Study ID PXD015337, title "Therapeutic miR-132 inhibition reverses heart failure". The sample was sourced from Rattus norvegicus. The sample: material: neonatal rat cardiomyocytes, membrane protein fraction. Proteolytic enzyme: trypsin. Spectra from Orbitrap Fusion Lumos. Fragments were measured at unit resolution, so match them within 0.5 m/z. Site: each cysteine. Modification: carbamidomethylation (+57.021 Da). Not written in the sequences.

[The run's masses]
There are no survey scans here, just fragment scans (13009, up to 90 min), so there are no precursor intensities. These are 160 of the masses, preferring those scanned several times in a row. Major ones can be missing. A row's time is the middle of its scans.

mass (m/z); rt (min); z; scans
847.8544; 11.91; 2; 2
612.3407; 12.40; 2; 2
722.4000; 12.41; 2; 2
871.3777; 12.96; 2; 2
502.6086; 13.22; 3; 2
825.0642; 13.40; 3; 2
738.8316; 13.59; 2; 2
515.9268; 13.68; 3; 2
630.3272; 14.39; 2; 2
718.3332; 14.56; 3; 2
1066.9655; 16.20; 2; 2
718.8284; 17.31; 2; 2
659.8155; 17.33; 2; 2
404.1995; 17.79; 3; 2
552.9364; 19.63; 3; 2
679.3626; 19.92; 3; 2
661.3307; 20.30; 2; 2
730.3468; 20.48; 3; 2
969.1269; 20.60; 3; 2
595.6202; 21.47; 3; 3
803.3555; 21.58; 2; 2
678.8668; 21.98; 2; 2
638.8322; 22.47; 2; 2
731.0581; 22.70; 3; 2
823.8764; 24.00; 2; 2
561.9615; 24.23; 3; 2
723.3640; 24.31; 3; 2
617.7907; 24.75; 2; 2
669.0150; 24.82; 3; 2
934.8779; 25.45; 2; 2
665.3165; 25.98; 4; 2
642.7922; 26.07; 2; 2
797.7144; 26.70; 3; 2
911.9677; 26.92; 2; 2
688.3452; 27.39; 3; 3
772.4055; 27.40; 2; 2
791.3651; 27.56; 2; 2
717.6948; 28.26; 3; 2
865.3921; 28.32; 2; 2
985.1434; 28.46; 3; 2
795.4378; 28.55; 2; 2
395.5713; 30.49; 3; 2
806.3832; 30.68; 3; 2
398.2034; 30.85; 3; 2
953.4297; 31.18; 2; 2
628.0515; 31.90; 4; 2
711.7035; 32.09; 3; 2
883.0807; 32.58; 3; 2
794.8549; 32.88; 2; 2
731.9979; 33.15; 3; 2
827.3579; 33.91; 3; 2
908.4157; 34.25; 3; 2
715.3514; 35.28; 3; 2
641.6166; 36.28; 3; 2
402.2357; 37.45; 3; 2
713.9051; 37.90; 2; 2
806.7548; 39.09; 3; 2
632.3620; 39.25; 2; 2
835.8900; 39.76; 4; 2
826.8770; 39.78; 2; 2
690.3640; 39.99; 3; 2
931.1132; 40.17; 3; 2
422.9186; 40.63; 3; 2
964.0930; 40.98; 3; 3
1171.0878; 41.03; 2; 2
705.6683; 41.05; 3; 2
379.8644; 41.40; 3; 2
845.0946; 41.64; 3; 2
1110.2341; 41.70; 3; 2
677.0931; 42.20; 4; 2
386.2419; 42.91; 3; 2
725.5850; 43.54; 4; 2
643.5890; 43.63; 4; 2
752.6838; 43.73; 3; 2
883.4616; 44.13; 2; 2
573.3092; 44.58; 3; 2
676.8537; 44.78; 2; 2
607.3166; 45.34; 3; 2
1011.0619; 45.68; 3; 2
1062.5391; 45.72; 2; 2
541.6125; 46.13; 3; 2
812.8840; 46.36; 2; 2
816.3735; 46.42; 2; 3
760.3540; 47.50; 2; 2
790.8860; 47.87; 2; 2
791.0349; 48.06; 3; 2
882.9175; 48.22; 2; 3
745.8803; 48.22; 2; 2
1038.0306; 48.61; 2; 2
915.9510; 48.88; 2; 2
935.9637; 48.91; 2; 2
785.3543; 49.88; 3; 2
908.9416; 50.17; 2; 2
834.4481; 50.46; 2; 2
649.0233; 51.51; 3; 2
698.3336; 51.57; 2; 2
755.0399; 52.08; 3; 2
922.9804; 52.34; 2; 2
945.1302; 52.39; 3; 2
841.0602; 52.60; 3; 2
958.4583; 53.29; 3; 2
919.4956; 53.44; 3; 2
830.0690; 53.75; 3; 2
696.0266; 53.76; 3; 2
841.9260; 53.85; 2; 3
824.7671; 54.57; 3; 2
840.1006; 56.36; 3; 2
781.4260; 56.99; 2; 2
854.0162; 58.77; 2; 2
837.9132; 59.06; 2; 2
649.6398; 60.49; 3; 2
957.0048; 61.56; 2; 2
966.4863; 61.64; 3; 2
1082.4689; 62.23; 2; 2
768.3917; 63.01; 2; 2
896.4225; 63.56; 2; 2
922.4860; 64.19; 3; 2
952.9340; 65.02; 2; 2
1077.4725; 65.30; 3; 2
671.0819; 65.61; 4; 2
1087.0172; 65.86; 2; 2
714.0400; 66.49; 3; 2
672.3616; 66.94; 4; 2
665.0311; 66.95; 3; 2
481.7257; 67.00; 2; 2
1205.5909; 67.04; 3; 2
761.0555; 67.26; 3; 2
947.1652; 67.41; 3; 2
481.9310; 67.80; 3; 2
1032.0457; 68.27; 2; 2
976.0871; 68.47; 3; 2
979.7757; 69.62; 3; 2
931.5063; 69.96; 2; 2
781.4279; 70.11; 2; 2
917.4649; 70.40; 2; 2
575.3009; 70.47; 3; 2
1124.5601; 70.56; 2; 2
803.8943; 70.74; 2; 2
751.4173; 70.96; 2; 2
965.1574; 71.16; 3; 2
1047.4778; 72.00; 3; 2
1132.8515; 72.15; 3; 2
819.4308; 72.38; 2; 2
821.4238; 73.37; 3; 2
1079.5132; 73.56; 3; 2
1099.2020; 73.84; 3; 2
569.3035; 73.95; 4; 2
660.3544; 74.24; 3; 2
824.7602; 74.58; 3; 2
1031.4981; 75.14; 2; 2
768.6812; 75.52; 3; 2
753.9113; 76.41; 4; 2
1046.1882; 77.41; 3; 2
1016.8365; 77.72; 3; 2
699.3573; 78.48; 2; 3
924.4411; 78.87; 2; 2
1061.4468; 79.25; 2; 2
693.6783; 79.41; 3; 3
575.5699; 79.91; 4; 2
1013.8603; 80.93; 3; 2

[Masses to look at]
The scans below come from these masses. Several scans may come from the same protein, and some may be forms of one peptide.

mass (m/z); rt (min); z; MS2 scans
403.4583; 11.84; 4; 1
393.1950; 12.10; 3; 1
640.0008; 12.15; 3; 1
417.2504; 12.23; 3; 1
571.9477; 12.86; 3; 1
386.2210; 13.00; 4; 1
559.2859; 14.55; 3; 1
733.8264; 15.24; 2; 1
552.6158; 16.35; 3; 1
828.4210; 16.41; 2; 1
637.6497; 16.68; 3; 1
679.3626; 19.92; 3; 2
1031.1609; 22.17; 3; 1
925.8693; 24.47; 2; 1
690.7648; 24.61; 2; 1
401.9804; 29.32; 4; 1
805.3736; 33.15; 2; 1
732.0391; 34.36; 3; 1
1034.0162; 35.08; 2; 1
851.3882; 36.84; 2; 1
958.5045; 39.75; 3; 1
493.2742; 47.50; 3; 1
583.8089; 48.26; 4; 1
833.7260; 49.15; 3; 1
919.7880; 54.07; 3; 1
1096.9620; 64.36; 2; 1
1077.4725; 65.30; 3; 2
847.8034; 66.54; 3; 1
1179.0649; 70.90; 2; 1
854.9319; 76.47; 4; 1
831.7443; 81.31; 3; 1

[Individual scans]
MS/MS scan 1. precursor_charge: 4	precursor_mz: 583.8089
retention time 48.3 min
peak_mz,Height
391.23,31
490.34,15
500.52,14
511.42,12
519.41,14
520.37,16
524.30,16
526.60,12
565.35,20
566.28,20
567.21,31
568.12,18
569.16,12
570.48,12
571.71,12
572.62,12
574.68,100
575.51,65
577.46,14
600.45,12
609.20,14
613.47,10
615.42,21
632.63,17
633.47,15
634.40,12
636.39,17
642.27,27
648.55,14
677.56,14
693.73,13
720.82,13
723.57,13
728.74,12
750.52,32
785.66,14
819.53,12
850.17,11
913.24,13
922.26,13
Suggested sequence: LLKDLINKQTWTDEGSVSER [90%]
Source protein: Endoplasmic reticulum aminopeptidase 1 (Erap1, Q9JJ22)
Explained peaks:
391.23: y3
490.34: y4
565.35: b5-H2O
567.21: b14(3+)
577.46: y5
677.56: b11(2+)
785.66: b13(2+)
850.17: b14(2+)
922.26: b16(2+)

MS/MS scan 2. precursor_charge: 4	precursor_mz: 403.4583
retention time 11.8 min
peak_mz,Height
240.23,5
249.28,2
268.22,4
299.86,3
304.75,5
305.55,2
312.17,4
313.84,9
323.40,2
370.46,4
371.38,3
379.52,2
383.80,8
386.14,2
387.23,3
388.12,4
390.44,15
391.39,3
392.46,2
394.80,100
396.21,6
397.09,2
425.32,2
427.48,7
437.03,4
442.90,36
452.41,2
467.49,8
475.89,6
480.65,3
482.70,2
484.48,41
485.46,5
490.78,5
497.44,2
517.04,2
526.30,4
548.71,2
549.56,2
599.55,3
Suggested sequence: none found

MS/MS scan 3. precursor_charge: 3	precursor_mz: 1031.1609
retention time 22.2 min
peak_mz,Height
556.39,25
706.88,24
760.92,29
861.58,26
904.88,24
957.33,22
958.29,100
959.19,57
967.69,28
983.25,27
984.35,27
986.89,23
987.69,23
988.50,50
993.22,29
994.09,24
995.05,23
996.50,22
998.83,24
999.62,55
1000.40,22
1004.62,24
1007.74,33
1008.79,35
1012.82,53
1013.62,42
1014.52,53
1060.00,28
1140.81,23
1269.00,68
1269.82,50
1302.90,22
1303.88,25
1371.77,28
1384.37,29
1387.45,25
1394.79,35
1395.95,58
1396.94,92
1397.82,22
Suggested sequence: AKPAAQSEEETAASPAASPTPQSAQEPSAPGK [60%]
Source protein: Eukaryotic translation initiation factor 3 subunit B (Eif3b, Q4G061), if the peptide is right
Explained peaks:
556.39: y6
904.88: y19(2+)
1007.74: y31(3+)
1269.00: b26(2+)
1371.77: b14
1387.45: b29-H2O(2+)
1394.79: y14
1395.95: b29(2+)

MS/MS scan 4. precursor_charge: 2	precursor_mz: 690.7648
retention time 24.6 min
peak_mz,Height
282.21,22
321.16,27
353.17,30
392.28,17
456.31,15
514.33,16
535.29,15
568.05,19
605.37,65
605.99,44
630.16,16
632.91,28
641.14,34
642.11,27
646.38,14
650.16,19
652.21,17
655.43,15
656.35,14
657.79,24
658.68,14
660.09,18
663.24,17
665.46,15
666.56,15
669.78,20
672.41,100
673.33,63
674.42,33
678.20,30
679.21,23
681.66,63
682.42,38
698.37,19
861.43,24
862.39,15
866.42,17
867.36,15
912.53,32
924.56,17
Suggested sequence: MDSGEYYCEAR [90%]
Source protein: Junctional adhesion molecule B (Jam2, Q3MHC0)
Explained peaks:
535.29: y4
681.66: precursor-H2O(2+)
698.37: y5
861.43: y6
862.39: y6+i

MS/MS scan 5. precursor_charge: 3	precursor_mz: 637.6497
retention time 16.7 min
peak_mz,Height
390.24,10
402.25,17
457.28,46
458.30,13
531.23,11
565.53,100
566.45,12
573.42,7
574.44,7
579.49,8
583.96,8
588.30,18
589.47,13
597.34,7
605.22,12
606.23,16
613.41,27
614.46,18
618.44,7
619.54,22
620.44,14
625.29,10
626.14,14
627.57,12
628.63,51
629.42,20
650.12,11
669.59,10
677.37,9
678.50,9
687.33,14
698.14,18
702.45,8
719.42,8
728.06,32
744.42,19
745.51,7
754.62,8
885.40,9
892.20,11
Suggested sequence: GSSGDLGKPGEAGNAGVPGQR [90%]
Source protein: Collagen type V alpha 2 chain (Col5a2, A0ABK0LY08)
Explained peaks:
457.28: y4
458.30: y4+i
605.22: y13(2+) or b14-H2O(2+)
613.41: y6
650.12: b15(2+)
669.59: y14(2+) or b16-H2O(2+)
678.50: b16(2+)
698.14: y15(2+)
702.45: b8
728.06: b17(2+)
754.62: y16(2+)

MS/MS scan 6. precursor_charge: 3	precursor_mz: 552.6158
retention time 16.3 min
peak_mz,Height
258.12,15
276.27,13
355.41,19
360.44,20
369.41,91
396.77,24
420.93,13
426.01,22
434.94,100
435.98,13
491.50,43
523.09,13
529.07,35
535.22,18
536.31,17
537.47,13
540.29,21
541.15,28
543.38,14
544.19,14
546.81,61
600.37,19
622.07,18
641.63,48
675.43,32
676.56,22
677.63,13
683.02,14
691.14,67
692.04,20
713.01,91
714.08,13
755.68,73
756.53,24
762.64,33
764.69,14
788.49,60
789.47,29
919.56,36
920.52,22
Suggested sequence: RKEGEHMINWVEK [99%]
Source protein: ATP synthase peripheral stalk subunit b, mitochondrial (Atp5pb, P19511)
Explained peaks:
258.12: y2-H2O
276.27: y2
369.41: b6(2+)
426.01: b7-H2O(2+)
434.94: b7(2+)
491.50: b8(2+)
529.07: y8(2+)
543.38: y4-H2O
546.81: precursor-H2O(3+)
600.37: b5
622.07: y10(2+)
641.63: b10(2+)
675.43: y5
691.14: b11(2+)
755.68: b12(2+)
788.49: y6
789.47: y6+i
919.56: y7
920.52: y7+i

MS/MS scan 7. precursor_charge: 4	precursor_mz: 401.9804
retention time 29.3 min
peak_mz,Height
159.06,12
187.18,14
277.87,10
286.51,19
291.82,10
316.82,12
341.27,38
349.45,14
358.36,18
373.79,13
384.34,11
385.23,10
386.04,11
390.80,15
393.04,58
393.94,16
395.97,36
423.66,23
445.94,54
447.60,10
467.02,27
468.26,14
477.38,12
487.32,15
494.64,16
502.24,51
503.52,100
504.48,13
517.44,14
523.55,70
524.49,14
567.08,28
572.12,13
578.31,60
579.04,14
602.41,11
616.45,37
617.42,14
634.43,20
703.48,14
Suggested sequence: TGKVTLDYRPVIDK [98%]
Source protein: Succinate dehydrogenase [ubiquinone] flavoprotein subunit, mitochondrial (Sdha, Q920L2)
Explained peaks:
159.06: b2
358.36: b7(2+)
373.79: y9(3+)
445.94: y7(2+)
487.32: b5
502.24: y13(3+)
503.52: y8(2+)

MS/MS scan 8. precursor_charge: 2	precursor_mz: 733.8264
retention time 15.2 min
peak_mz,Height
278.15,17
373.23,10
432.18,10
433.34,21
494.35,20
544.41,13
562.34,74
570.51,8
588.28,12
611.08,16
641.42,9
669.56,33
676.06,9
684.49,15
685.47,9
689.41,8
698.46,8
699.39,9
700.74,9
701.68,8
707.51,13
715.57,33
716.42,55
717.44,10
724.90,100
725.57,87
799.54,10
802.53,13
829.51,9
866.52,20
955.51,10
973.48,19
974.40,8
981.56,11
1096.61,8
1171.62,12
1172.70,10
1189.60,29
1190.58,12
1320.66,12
Suggested sequence: EGALDDTRDSEMK [99%]
Source protein: Clusterin (Clu, P05371)
Explained peaks:
278.15: y2
494.35: y4
669.56: y12(2+)
684.49: b7-H2O
724.90: precursor-H2O(2+)
866.52: y7
955.51: b9-H2O
973.48: b9
974.40: b9+i
981.56: y8
1096.61: y9
1171.62: b11-H2O
1172.70: b11-H2O+i
1189.60: b11
1190.58: b11+i
1320.66: b12

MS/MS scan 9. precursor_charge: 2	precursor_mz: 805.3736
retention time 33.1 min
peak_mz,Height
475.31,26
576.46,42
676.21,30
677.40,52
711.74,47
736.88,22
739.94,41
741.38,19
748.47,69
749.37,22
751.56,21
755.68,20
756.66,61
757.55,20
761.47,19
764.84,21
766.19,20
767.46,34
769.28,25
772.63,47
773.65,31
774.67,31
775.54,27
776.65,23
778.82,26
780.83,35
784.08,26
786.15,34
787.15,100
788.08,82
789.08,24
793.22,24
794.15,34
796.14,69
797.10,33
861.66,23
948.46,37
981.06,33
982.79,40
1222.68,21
Suggested sequence: TSAQNCSLATTWNR [99%]
Source protein: Large ribosomal subunit protein mL37 (Mrpl37, Q6AXT0)
Explained peaks:
475.31: y3
576.46: y4
676.21: y11(2+)
677.40: y5
711.74: y12(2+)
748.47: y6
749.37: b7
796.14: precursor-H2O(2+)
861.66: y7
948.46: y8
1222.68: y10

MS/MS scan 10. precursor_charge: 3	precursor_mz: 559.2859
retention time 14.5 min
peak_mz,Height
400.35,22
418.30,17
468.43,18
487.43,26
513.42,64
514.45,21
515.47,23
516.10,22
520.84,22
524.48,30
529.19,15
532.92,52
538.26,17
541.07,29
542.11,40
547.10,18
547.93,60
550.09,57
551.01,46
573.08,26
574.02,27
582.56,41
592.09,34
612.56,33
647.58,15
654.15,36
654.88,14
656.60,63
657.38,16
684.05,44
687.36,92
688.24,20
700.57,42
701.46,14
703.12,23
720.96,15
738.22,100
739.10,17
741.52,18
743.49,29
Suggested sequence: NSYEGQKQEVIQPR [99%]
Source protein: Trimethyllysine dioxygenase, mitochondrial (Tmlhe, Q91ZW6)
Explained peaks:
400.35: y3
468.43: b8(2+)
513.42: y4
514.45: y4+i
532.92: b9(2+)
582.56: b10(2+)
592.09: y10(2+)
612.56: y5
656.60: y11(2+)
703.12: b12(2+)
738.22: y12(2+)
741.52: y6

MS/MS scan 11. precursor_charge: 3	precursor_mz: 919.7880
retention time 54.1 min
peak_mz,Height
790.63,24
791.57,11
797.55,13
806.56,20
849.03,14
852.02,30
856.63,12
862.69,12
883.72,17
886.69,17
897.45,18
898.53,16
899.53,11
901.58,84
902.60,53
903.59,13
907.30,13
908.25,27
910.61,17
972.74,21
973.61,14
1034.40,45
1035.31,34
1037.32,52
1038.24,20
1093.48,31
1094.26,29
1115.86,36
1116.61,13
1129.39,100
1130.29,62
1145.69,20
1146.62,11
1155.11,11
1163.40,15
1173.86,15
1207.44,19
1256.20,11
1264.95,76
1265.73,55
Suggested sequence: TQDGVALEIQPLNSQEGLDSEEKEK [90%]
Source protein: Plasma membrane calcium-transporting ATPase 4 (Atp2b4, Q64542)
Explained peaks:
852.02: y15(2+)
862.69: b16(2+)
972.74: y17(2+)
1034.40: y9
1035.31: y9+i
1037.32: y18(2+)
1093.48: y19(2+)
1129.39: y20(2+)
1163.40: y10
1207.44: y22(2+)
1264.95: y23(2+)

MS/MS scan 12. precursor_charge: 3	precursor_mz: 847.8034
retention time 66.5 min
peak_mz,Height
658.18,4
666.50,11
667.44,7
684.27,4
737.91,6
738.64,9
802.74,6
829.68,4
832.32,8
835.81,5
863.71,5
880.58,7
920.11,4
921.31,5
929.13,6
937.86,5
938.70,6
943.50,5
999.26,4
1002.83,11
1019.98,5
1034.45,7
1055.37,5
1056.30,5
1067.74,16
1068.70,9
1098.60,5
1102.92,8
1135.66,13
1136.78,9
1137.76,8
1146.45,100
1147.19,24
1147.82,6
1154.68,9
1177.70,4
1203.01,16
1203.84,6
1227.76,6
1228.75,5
Suggested sequence: HLPEQESVTRIPVLAPTAVQAER [80%]
Source protein: Growth hormone-regulated TBC protein 1 (Q6TXE7), if the peptide is right
Explained peaks:
1146.45: y21(2+)
1154.68: y11
1177.70: b10
1203.01: y22(2+)

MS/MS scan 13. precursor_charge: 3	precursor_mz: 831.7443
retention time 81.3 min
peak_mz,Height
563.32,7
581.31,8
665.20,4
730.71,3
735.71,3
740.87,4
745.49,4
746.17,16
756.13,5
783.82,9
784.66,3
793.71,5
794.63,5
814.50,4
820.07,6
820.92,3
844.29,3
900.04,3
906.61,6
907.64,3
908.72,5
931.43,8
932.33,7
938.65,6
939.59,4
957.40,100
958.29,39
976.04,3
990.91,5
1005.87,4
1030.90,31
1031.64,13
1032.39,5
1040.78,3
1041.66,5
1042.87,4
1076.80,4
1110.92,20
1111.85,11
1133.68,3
Suggested sequence: GSECFPETGSLWHVPLTFITSK [90%]
Source protein: Endoplasmic reticulum aminopeptidase 1 (Erap1, Q9JJ22)
Explained peaks:
581.31: b5
665.20: y11(2+)
783.82: y20(3+)
793.71: y14(2+)
794.63: b14(2+)
844.29: y15(2+)
906.61: y8
907.64: y8+i
957.40: y17(2+)
1030.90: y18(2+)
1110.92: y19(2+)

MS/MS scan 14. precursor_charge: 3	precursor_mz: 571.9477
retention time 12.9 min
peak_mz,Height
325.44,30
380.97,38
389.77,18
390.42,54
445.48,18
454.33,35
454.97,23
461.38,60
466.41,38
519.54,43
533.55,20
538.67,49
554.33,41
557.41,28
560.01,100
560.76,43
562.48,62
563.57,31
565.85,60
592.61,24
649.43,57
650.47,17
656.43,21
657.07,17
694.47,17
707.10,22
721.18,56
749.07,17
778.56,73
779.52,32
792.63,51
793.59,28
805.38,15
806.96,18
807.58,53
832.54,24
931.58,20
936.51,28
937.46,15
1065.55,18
Suggested sequence: TGDEKYIEESTASKR [99%]
Source protein: Mitochondrial proton/calcium exchanger protein (Letm1, Q5XIN6)
Explained peaks:
325.44: y6(2+)
389.77: y7(2+)
390.42: y3
445.48: y8-H2O(2+)
454.33: y8(2+)
461.38: y4
519.54: y13(3+)
533.55: b9(2+)
538.67: y14(3+)
562.48: y5
563.57: y5+i
592.61: y10(2+)
649.43: y6
650.47: y6+i
656.43: y11(2+)
694.47: b6
721.18: y12(2+)
778.56: y7 or y13(2+)
806.96: y14(2+)
936.51: b8
937.46: b8+i
1065.55: b9

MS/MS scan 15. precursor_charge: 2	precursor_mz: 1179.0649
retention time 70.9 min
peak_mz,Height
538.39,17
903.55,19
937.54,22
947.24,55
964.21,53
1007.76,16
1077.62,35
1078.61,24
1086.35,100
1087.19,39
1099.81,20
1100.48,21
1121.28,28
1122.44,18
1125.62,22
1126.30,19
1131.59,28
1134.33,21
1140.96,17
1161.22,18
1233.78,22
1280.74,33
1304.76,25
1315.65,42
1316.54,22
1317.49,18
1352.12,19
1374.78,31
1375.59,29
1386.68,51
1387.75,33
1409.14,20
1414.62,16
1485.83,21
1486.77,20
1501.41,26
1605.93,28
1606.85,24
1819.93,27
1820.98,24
Suggested sequence: ADYDRETLLGVQEDVDEYVK [90%]
Source protein: Reticulocalbin-2 (Rcn2, Q62703)
Explained peaks:
538.39: y4
947.24: y16(2+)
964.21: b8
1077.62: b9
1078.61: b9+i
1086.35: y18(2+)
1233.78: b11
1280.74: y11
1605.93: b14
1606.85: b14+i
1819.93: b16
1820.98: b16+i

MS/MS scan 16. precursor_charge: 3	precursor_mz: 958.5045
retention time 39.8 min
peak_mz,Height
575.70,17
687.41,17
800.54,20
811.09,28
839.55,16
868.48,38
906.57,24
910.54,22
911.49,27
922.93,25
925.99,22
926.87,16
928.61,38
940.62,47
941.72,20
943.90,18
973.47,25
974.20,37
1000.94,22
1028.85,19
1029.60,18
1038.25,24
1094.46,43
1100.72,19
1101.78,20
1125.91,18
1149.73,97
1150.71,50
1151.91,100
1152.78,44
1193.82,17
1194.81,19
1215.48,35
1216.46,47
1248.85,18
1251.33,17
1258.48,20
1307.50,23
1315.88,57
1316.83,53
Suggested sequence: AAETAKDIQPEVAEATVPGRPGAELQPK [90%]
Source protein: Mitochondrial proton/calcium exchanger protein (Letm1, Q5XIN6)
Explained peaks:
687.41: b7
800.54: b8
811.09: y16(2+) or y23(3+)
839.55: y8
868.48: y25(3+)
910.54: b9-H2O
928.61: b9
973.47: y19(2+)
1094.46: y21(2+)
1149.73: y11
1150.71: y11+i
1151.91: y22(2+)
1215.48: y23(2+)
1248.85: y12
1251.33: y24(2+)
1315.88: b26(2+)

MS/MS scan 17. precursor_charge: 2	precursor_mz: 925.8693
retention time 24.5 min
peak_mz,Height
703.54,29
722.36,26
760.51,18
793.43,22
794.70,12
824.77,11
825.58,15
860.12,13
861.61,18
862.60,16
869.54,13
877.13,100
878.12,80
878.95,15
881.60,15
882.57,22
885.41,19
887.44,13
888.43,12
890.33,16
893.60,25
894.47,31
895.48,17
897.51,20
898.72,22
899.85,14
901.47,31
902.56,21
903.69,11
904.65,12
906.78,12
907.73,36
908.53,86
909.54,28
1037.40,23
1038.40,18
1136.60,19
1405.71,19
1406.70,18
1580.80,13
Suggested sequence: MAEGGPGDVEDAGDCSGAR [99%]
Source protein: Armadillo repeat-containing X-linked protein 3 (Armcx3, Q5XID7)
Explained peaks:
703.54: y14(2+)
722.36: y7
760.51: y16(2+)
793.43: y8
908.53: y9
909.54: y9+i
1037.40: y10
1038.40: y10+i
1136.60: y11
1405.71: y14
1406.70: y14+i

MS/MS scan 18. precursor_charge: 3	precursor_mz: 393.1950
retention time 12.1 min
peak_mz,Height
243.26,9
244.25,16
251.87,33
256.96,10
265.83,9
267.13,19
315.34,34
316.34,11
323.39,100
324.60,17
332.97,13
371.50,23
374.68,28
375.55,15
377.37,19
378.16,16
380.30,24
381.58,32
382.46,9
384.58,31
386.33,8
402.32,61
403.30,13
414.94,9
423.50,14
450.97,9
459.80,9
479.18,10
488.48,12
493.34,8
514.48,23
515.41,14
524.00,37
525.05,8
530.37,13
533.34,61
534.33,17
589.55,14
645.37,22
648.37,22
Suggested sequence: MKGNVDMSAPK [99%]
Source protein: AHNAK nucleoprotein (Ahnak, A0ABK0LFP9)
Explained peaks:
244.25: y2
265.83: b5(2+)
267.13: y5(2+)
315.34: y3
323.39: b6(2+)
402.32: y4
403.30: y4+i
459.80: y9(2+)
524.00: y10(2+)
530.37: b5
533.34: y5
534.33: y5+i
645.37: b6
648.37: y6

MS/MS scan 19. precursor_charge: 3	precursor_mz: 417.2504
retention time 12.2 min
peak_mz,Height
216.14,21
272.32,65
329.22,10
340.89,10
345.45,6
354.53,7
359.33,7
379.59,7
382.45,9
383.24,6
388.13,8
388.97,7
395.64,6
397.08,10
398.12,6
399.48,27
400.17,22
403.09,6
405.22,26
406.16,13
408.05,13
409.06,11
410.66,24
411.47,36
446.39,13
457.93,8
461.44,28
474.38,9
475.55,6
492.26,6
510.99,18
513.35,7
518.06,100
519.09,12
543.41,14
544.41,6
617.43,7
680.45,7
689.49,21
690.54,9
Suggested sequence: SQIIKHPSLAR [99%]
Source protein: Large ribosomal subunit protein mL37 (Mrpl37, Q6AXT0)
Explained peaks:
216.14: b2
272.32: y5(2+)
329.22: b3
340.89: y6(2+)
354.53: b6(2+)
359.33: y3
403.09: b7(2+)
405.22: y7(2+)
411.47: precursor-H2O(3+)
446.39: y4 or b8(2+)
461.44: y8(2+)
518.06: y9(2+)
543.41: y5
544.41: y5+i
680.45: y6
689.49: b6-H2O
690.54: b6-H2O+i

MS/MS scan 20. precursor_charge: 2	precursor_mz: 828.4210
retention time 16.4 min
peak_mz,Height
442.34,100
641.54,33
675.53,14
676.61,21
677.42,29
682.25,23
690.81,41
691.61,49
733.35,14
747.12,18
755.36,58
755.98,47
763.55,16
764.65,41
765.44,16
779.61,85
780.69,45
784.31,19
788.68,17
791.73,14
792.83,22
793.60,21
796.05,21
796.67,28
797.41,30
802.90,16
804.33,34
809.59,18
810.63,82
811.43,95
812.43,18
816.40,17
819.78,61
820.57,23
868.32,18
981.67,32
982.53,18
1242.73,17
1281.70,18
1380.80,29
Same neutral mass as scan 6, at another charge and at about the same time. Recurring here: scan 6's b10(2+), b11(2+), b12(2+) and y5.
Suggested sequence: RKEGEHMINWVEK [99%]
Source protein: ATP synthase peripheral stalk subunit b, mitochondrial (Atp5pb, P19511)
Explained peaks:
641.54: b10(2+)
675.53: y5
677.42: y11-H2O(2+)
690.81: b11(2+)
755.36: b12(2+)
819.78: precursor-H2O(2+)
868.32: b7
981.67: b8
982.53: b8+i
1242.73: y10
1281.70: b10
1380.80: b11

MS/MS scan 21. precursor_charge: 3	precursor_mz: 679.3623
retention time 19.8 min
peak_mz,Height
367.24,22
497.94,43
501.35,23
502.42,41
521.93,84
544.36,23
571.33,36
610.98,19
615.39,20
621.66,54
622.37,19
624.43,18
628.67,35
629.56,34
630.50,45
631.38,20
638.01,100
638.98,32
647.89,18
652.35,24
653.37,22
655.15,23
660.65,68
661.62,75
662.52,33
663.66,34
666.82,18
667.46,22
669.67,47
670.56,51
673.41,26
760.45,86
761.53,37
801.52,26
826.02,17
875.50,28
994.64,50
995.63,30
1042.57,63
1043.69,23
Suggested sequence: RPIPCKLEPGSGAEAQAVR [90%]
Source protein: Filamin-C (Flnc, D3ZHA0)
Explained peaks:
367.24: b3
497.94: b8(2+)
521.93: y11(2+)
544.36: y5
624.43: b5
673.41: y6
801.52: y8
994.64: b8
995.63: b8+i
1042.57: y11
1043.69: y11+i

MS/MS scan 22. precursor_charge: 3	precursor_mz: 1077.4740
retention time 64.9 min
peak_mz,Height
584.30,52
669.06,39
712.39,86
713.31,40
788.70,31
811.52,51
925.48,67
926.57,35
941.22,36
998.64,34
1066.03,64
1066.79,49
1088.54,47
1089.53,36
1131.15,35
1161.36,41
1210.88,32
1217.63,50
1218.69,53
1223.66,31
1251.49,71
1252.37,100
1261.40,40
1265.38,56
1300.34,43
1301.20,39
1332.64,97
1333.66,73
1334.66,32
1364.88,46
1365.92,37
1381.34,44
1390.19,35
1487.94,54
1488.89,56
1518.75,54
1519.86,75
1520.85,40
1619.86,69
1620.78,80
Suggested sequence: QQFVEYDKNSDGTVTWDEYNVQMYDR [99%]
Source protein: Reticulocalbin-2 (Rcn2, Q62703)
Explained peaks:
584.30: y4
712.39: y5
713.31: y5+i
811.52: y6
925.48: y7
926.57: y7+i
1088.54: y8
1089.53: y8+i
1161.36: y19(2+)
1210.88: b20(2+)
1217.63: y9
1218.69: y20(2+)
1300.34: y21(2+)
1332.64: y10
1333.66: y10+i
1364.88: y22(2+)
1487.94: y24(2+)
1518.75: y11
1619.86: y12
1620.78: y12+i

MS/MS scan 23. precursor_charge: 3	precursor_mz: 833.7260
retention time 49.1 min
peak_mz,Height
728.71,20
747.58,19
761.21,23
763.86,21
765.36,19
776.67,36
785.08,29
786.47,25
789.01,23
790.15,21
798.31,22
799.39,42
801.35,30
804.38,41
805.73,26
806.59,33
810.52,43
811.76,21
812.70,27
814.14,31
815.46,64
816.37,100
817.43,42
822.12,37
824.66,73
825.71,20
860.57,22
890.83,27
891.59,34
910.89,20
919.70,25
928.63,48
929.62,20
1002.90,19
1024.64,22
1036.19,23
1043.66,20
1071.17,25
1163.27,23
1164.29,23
Suggested sequence: ATGEADVHFDTHEDAVAAMLKDR [90%]
Source protein: G-rich sequence factor 1 (Grsf1, A0A8I6G4I5)
Explained peaks:
776.67: y21(3+)
786.47: y14(2+) or y7-H2O
804.38: y7
919.70: b18(2+) or y16-H2O(2+)
928.63: y16(2+)
1071.17: y19(2+)
1163.27: b22(2+)

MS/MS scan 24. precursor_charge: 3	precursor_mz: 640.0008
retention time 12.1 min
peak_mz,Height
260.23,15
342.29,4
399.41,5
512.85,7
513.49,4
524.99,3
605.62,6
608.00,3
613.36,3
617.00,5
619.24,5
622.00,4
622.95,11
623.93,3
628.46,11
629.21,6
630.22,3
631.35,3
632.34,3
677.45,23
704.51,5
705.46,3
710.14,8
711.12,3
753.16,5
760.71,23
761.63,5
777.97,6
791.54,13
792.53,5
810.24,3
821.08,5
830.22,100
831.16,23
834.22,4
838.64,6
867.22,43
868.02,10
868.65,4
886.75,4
Suggested sequence: GKGGVTGSPEASVSGSKGDLK [99%]
Source protein: AHNAK nucleoprotein (Ahnak, A0ABK0LFP9)
Explained peaks:
260.23: y2
399.41: b5
524.99: y11(2+)
608.00: b14(2+)
704.51: y7
705.46: y7+i
710.14: y15(2+)
760.71: y16(2+)
791.54: y8
792.53: y8+i
810.24: y17(2+)
830.22: b19(2+)
838.64: y18(2+)
867.22: y19(2+)
886.75: b20(2+)

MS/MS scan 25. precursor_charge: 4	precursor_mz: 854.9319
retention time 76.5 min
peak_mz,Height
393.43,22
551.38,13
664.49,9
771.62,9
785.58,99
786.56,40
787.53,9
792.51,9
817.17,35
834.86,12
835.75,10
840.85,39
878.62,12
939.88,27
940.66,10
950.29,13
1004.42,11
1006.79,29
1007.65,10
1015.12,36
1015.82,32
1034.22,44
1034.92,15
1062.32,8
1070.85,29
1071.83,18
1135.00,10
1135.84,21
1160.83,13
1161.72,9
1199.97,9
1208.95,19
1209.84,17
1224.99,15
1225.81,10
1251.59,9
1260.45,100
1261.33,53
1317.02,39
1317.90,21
Suggested sequence: FGLGPEPPRQPSFPGLFHGDADGAALPDDVALR [90%]
Source protein: Acyl-coenzyme A diphosphatase NUDT19 (Nudt19, Q6AYD9)
Explained peaks:
393.43: y7(2+)
785.58: y7
786.56: y7+i
840.85: b25(3+)
1004.42: y20(2+)
1015.12: y29(3+)
1034.22: y30(3+)
1160.83: b22(2+) or y23-H2O(2+)
1260.45: b25(2+)
1317.02: b26(2+)

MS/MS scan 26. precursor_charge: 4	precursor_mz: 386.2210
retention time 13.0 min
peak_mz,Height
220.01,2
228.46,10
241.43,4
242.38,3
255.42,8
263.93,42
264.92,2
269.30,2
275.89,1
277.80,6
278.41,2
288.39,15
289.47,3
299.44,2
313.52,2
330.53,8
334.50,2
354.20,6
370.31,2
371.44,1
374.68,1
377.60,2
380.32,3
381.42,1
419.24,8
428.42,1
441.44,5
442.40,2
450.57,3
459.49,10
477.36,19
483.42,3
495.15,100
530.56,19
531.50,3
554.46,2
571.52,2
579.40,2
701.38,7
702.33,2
Suggested sequence: LKQLAAEQEKDIR [99%]
Source protein: Electron transfer flavoprotein-ubiquinone oxidoreductase, mitochondrial (Etfdh, Q6UPE1)
Explained peaks:
263.93: y6(3+)
277.80: b5(2+)
288.39: y2
330.53: y8(3+)
459.49: y7(2+)
477.36: y12(3+)
483.42: b4
495.15: y8(2+)
530.56: y9(2+)

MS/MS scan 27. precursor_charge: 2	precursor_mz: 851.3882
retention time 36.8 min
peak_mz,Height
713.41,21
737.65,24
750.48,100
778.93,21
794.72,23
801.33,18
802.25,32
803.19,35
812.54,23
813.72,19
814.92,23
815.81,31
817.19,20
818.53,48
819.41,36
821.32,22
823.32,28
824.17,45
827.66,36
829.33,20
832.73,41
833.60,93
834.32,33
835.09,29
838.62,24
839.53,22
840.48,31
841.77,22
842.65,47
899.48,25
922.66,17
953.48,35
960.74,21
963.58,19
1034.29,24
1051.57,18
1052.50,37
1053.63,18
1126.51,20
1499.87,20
Suggested sequence: IYMNQVCDDTVTSR [90%]
Source protein: Armadillo repeat-containing X-linked protein 3 (Armcx3, Q5XID7)
Explained peaks:
713.41: y12(2+)
842.65: precursor-H2O(2+)
953.48: y8
1052.50: y9
1053.63: y9+i

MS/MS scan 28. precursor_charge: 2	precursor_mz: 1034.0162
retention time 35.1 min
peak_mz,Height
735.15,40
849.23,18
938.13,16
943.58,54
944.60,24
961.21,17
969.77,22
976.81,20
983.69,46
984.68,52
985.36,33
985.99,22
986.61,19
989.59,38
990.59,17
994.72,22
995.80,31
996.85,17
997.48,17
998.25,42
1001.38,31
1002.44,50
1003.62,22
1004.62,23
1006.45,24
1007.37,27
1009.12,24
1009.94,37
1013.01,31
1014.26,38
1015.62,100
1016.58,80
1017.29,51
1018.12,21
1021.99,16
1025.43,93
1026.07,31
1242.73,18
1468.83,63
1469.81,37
Suggested sequence: QLEVEPEGLEPEAENKQK [90%]
Source protein: Lon protease homolog, mitochondrial (Lonp1, Q924S5)
Explained peaks:
735.15: y13(2+)
849.23: y15(2+)
943.58: y8
944.60: y8+i
961.21: b17(2+) or y17-H2O(2+)
1025.43: precursor-H2O(2+)
1242.73: y11
1468.83: y13
1469.81: y13+i

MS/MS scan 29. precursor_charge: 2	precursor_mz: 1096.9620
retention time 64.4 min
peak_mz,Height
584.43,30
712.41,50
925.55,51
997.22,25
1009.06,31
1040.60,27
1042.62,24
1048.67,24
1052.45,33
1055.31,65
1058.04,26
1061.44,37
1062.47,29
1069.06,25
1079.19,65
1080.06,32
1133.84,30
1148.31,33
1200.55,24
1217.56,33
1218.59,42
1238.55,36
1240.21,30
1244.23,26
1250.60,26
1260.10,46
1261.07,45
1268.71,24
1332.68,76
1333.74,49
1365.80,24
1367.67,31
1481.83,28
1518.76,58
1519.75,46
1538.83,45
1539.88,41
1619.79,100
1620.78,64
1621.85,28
Against scan 22, this peptide measures about 1037.49 Da lighter. Recurring here: scan 22's y4, y5, y7, y9, y10, y11 and y12.
Suggested sequence: NSDGTVTWDEYNVQMYDR [90%]
Source protein: Reticulocalbin-2 (Rcn2, Q62703)
Explained peaks:
584.43: y4
712.41: y5
925.55: y7
1200.55: y9-NH3
1217.56: y9
1250.60: b11-H2O
1268.71: b11
1332.68: y10
1333.74: y10+i
1481.83: b13
1518.76: y11
1519.75: y11+i
1619.79: y12
1620.78: y12+i

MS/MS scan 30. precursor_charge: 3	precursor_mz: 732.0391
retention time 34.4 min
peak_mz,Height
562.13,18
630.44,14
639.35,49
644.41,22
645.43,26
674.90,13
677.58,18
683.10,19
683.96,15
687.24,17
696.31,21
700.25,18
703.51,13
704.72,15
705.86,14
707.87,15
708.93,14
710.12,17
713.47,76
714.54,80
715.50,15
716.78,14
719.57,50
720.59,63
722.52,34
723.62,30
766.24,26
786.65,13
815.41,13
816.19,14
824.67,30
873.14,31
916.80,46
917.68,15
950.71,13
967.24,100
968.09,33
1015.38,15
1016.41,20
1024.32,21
Suggested sequence: FNTSDVSAIEKDKEGIQNAK [90%]
Source protein: Hexokinase-1 (Hk1, P05708)
Explained peaks:
630.44: y6 or y11(2+)
687.24: y12(2+)
722.52: y13(2+)
766.24: y14(2+)
815.41: y15(2+)
873.14: y16(2+)
916.80: y17(2+)
967.24: y18(2+)
1024.32: y19(2+) or b19(2+)

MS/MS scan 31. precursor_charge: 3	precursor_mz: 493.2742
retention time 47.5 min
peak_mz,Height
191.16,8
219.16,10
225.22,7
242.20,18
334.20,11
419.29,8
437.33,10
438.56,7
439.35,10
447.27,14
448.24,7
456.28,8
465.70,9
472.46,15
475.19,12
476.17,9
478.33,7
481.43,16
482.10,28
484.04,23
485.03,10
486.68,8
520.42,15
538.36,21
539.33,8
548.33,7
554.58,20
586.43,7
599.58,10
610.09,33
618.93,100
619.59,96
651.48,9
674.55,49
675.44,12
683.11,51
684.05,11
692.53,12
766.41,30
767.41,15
Suggested sequence: LQEACKDILLFK [70%]
Source protein: cAMP-dependent protein kinase type II-alpha regulatory subunit (Prkar2a, P12368) (or a close relative), if the peptide is right
Explained peaks:
225.22: b2-NH3
242.20: b2
520.42: y4
554.58: y9(2+)
618.93: y10(2+)
683.11: y11(2+)

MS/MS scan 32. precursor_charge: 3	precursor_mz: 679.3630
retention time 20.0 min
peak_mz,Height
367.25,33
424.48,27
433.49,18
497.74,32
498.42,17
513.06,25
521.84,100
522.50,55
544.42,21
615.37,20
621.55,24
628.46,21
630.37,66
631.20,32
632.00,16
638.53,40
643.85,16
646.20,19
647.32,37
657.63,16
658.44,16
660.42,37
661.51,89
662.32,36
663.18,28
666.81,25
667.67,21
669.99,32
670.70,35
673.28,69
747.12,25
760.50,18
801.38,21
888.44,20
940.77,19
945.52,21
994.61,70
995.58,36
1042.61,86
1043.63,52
Same precursor as scan 21 and at about the same time. The peaks in common include that scan's b3, b8, b8(2+), y5, y6, y8, y11 and y11(2+).
Suggested sequence: RPIPCKLEPGSGAEAQAVR [99%]
Source protein: Filamin-C (Flnc, D3ZHA0)
Explained peaks:
367.25: b3
433.49: b7(2+)
497.74: b8(2+)
521.84: y11(2+)
544.42: y5
621.55: b18(3+) or y18-H2O(3+)
647.32: b12(2+)
673.28: y6
747.12: b14(2+)
801.38: y8
888.44: y9
940.77: y18(2+)
945.52: y10
994.61: b8
995.58: b8+i
1042.61: y11
1043.63: y11+i

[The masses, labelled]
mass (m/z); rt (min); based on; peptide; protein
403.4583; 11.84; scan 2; unlabelled; -
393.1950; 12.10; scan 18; MKGNVDMSAPK; Ahnak
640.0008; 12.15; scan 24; GKGGVTGSPEASVSGSKGDLK; Ahnak
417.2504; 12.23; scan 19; SQIIKHPSLAR; Mrpl37
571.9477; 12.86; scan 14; TGDEKYIEESTASKR; Letm1
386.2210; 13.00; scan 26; LKQLAAEQEKDIR; Etfdh
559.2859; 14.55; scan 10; NSYEGQKQEVIQPR; Tmlhe
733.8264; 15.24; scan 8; EGALDDTRDSEMK; Clu
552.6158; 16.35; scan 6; RKEGEHMINWVEK; Atp5pb
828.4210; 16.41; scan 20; RKEGEHMINWVEK; Atp5pb
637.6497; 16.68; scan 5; GSSGDLGKPGEAGNAGVPGQR; Col5a2
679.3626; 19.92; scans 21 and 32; RPIPCKLEPGSGAEAQAVR; Flnc
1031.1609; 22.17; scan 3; AKPAAQSEEETAASPAASPTPQSAQEPSAPGK (uncertain); Eif3b, if the peptide is right
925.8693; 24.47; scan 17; MAEGGPGDVEDAGDCSGAR; Armcx3
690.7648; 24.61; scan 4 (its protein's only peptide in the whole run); MDSGEYYCEAR; Jam2 (rests on one peptide)
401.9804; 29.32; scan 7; TGKVTLDYRPVIDK; Sdha
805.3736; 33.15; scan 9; TSAQNCSLATTWNR; Mrpl37
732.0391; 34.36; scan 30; FNTSDVSAIEKDKEGIQNAK; Hk1
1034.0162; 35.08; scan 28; QLEVEPEGLEPEAENKQK; Lonp1
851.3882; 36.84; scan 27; IYMNQVCDDTVTSR; Armcx3
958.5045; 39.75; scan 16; AAETAKDIQPEVAEATVPGRPGAELQPK; Letm1
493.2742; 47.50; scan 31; LQEACKDILLFK (uncertain); Prkar2a (or a close relative), if the peptide is right
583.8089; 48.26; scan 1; LLKDLINKQTWTDEGSVSER; Erap1
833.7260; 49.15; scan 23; ATGEADVHFDTHEDAVAAMLKDR; Grsf1
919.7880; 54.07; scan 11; TQDGVALEIQPLNSQEGLDSEEKEK; Atp2b4
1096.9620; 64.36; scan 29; NSDGTVTWDEYNVQMYDR; Rcn2
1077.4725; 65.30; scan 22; QQFVEYDKNSDGTVTWDEYNVQMYDR; Rcn2
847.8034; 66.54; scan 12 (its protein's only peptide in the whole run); HLPEQESVTRIPVLAPTAVQAER (uncertain); Growth hormone-regulated TBC protein 1 (Q6TXE7), if the peptide is right (rests on one peptide)
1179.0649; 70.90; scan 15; ADYDRETLLGVQEDVDEYVK; Rcn2
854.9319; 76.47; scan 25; FGLGPEPPRQPSFPGLFHGDADGAALPDDVALR; Nudt19
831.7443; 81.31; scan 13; GSECFPETGSLWHVPLTFITSK; Erap1

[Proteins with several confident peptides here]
- Scans 1 and 13: 2 peptides of Endoplasmic reticulum aminopeptidase 1 (Erap1, Q9JJ22). These scans cover residues 541-562 and 695-714 of its 930 residues.
- Scans 9 and 19: 2 peptides of Large ribosomal subunit protein mL37 (Mrpl37, Q6AXT0). These scans cover residues 190-200 and 202-215 of its 423 residues.
- Scans 14 and 16: 2 peptides of Mitochondrial proton/calcium exchanger protein (Letm1, Q5XIN6). These scans cover residues 486-513 and 592-606 of its 739 residues.
- Scans 15, 22 and 29: 3 peptides of Reticulocalbin-2 (Rcn2, Q62703). These scans cover residues 40-59 and 107-132 of its 320 residues.
- Scans 17 and 27: 2 peptides of Armadillo repeat-containing X-linked protein 3 (Armcx3, Q5XID7). These scans cover residues 38-56 and 202-215 of its 379 residues.
- Scans 18 and 24: 2 peptides of AHNAK nucleoprotein (Ahnak, A0ABK0LFP9). These scans cover residues 1111-1121 and 5519-5539 of its 5678 residues.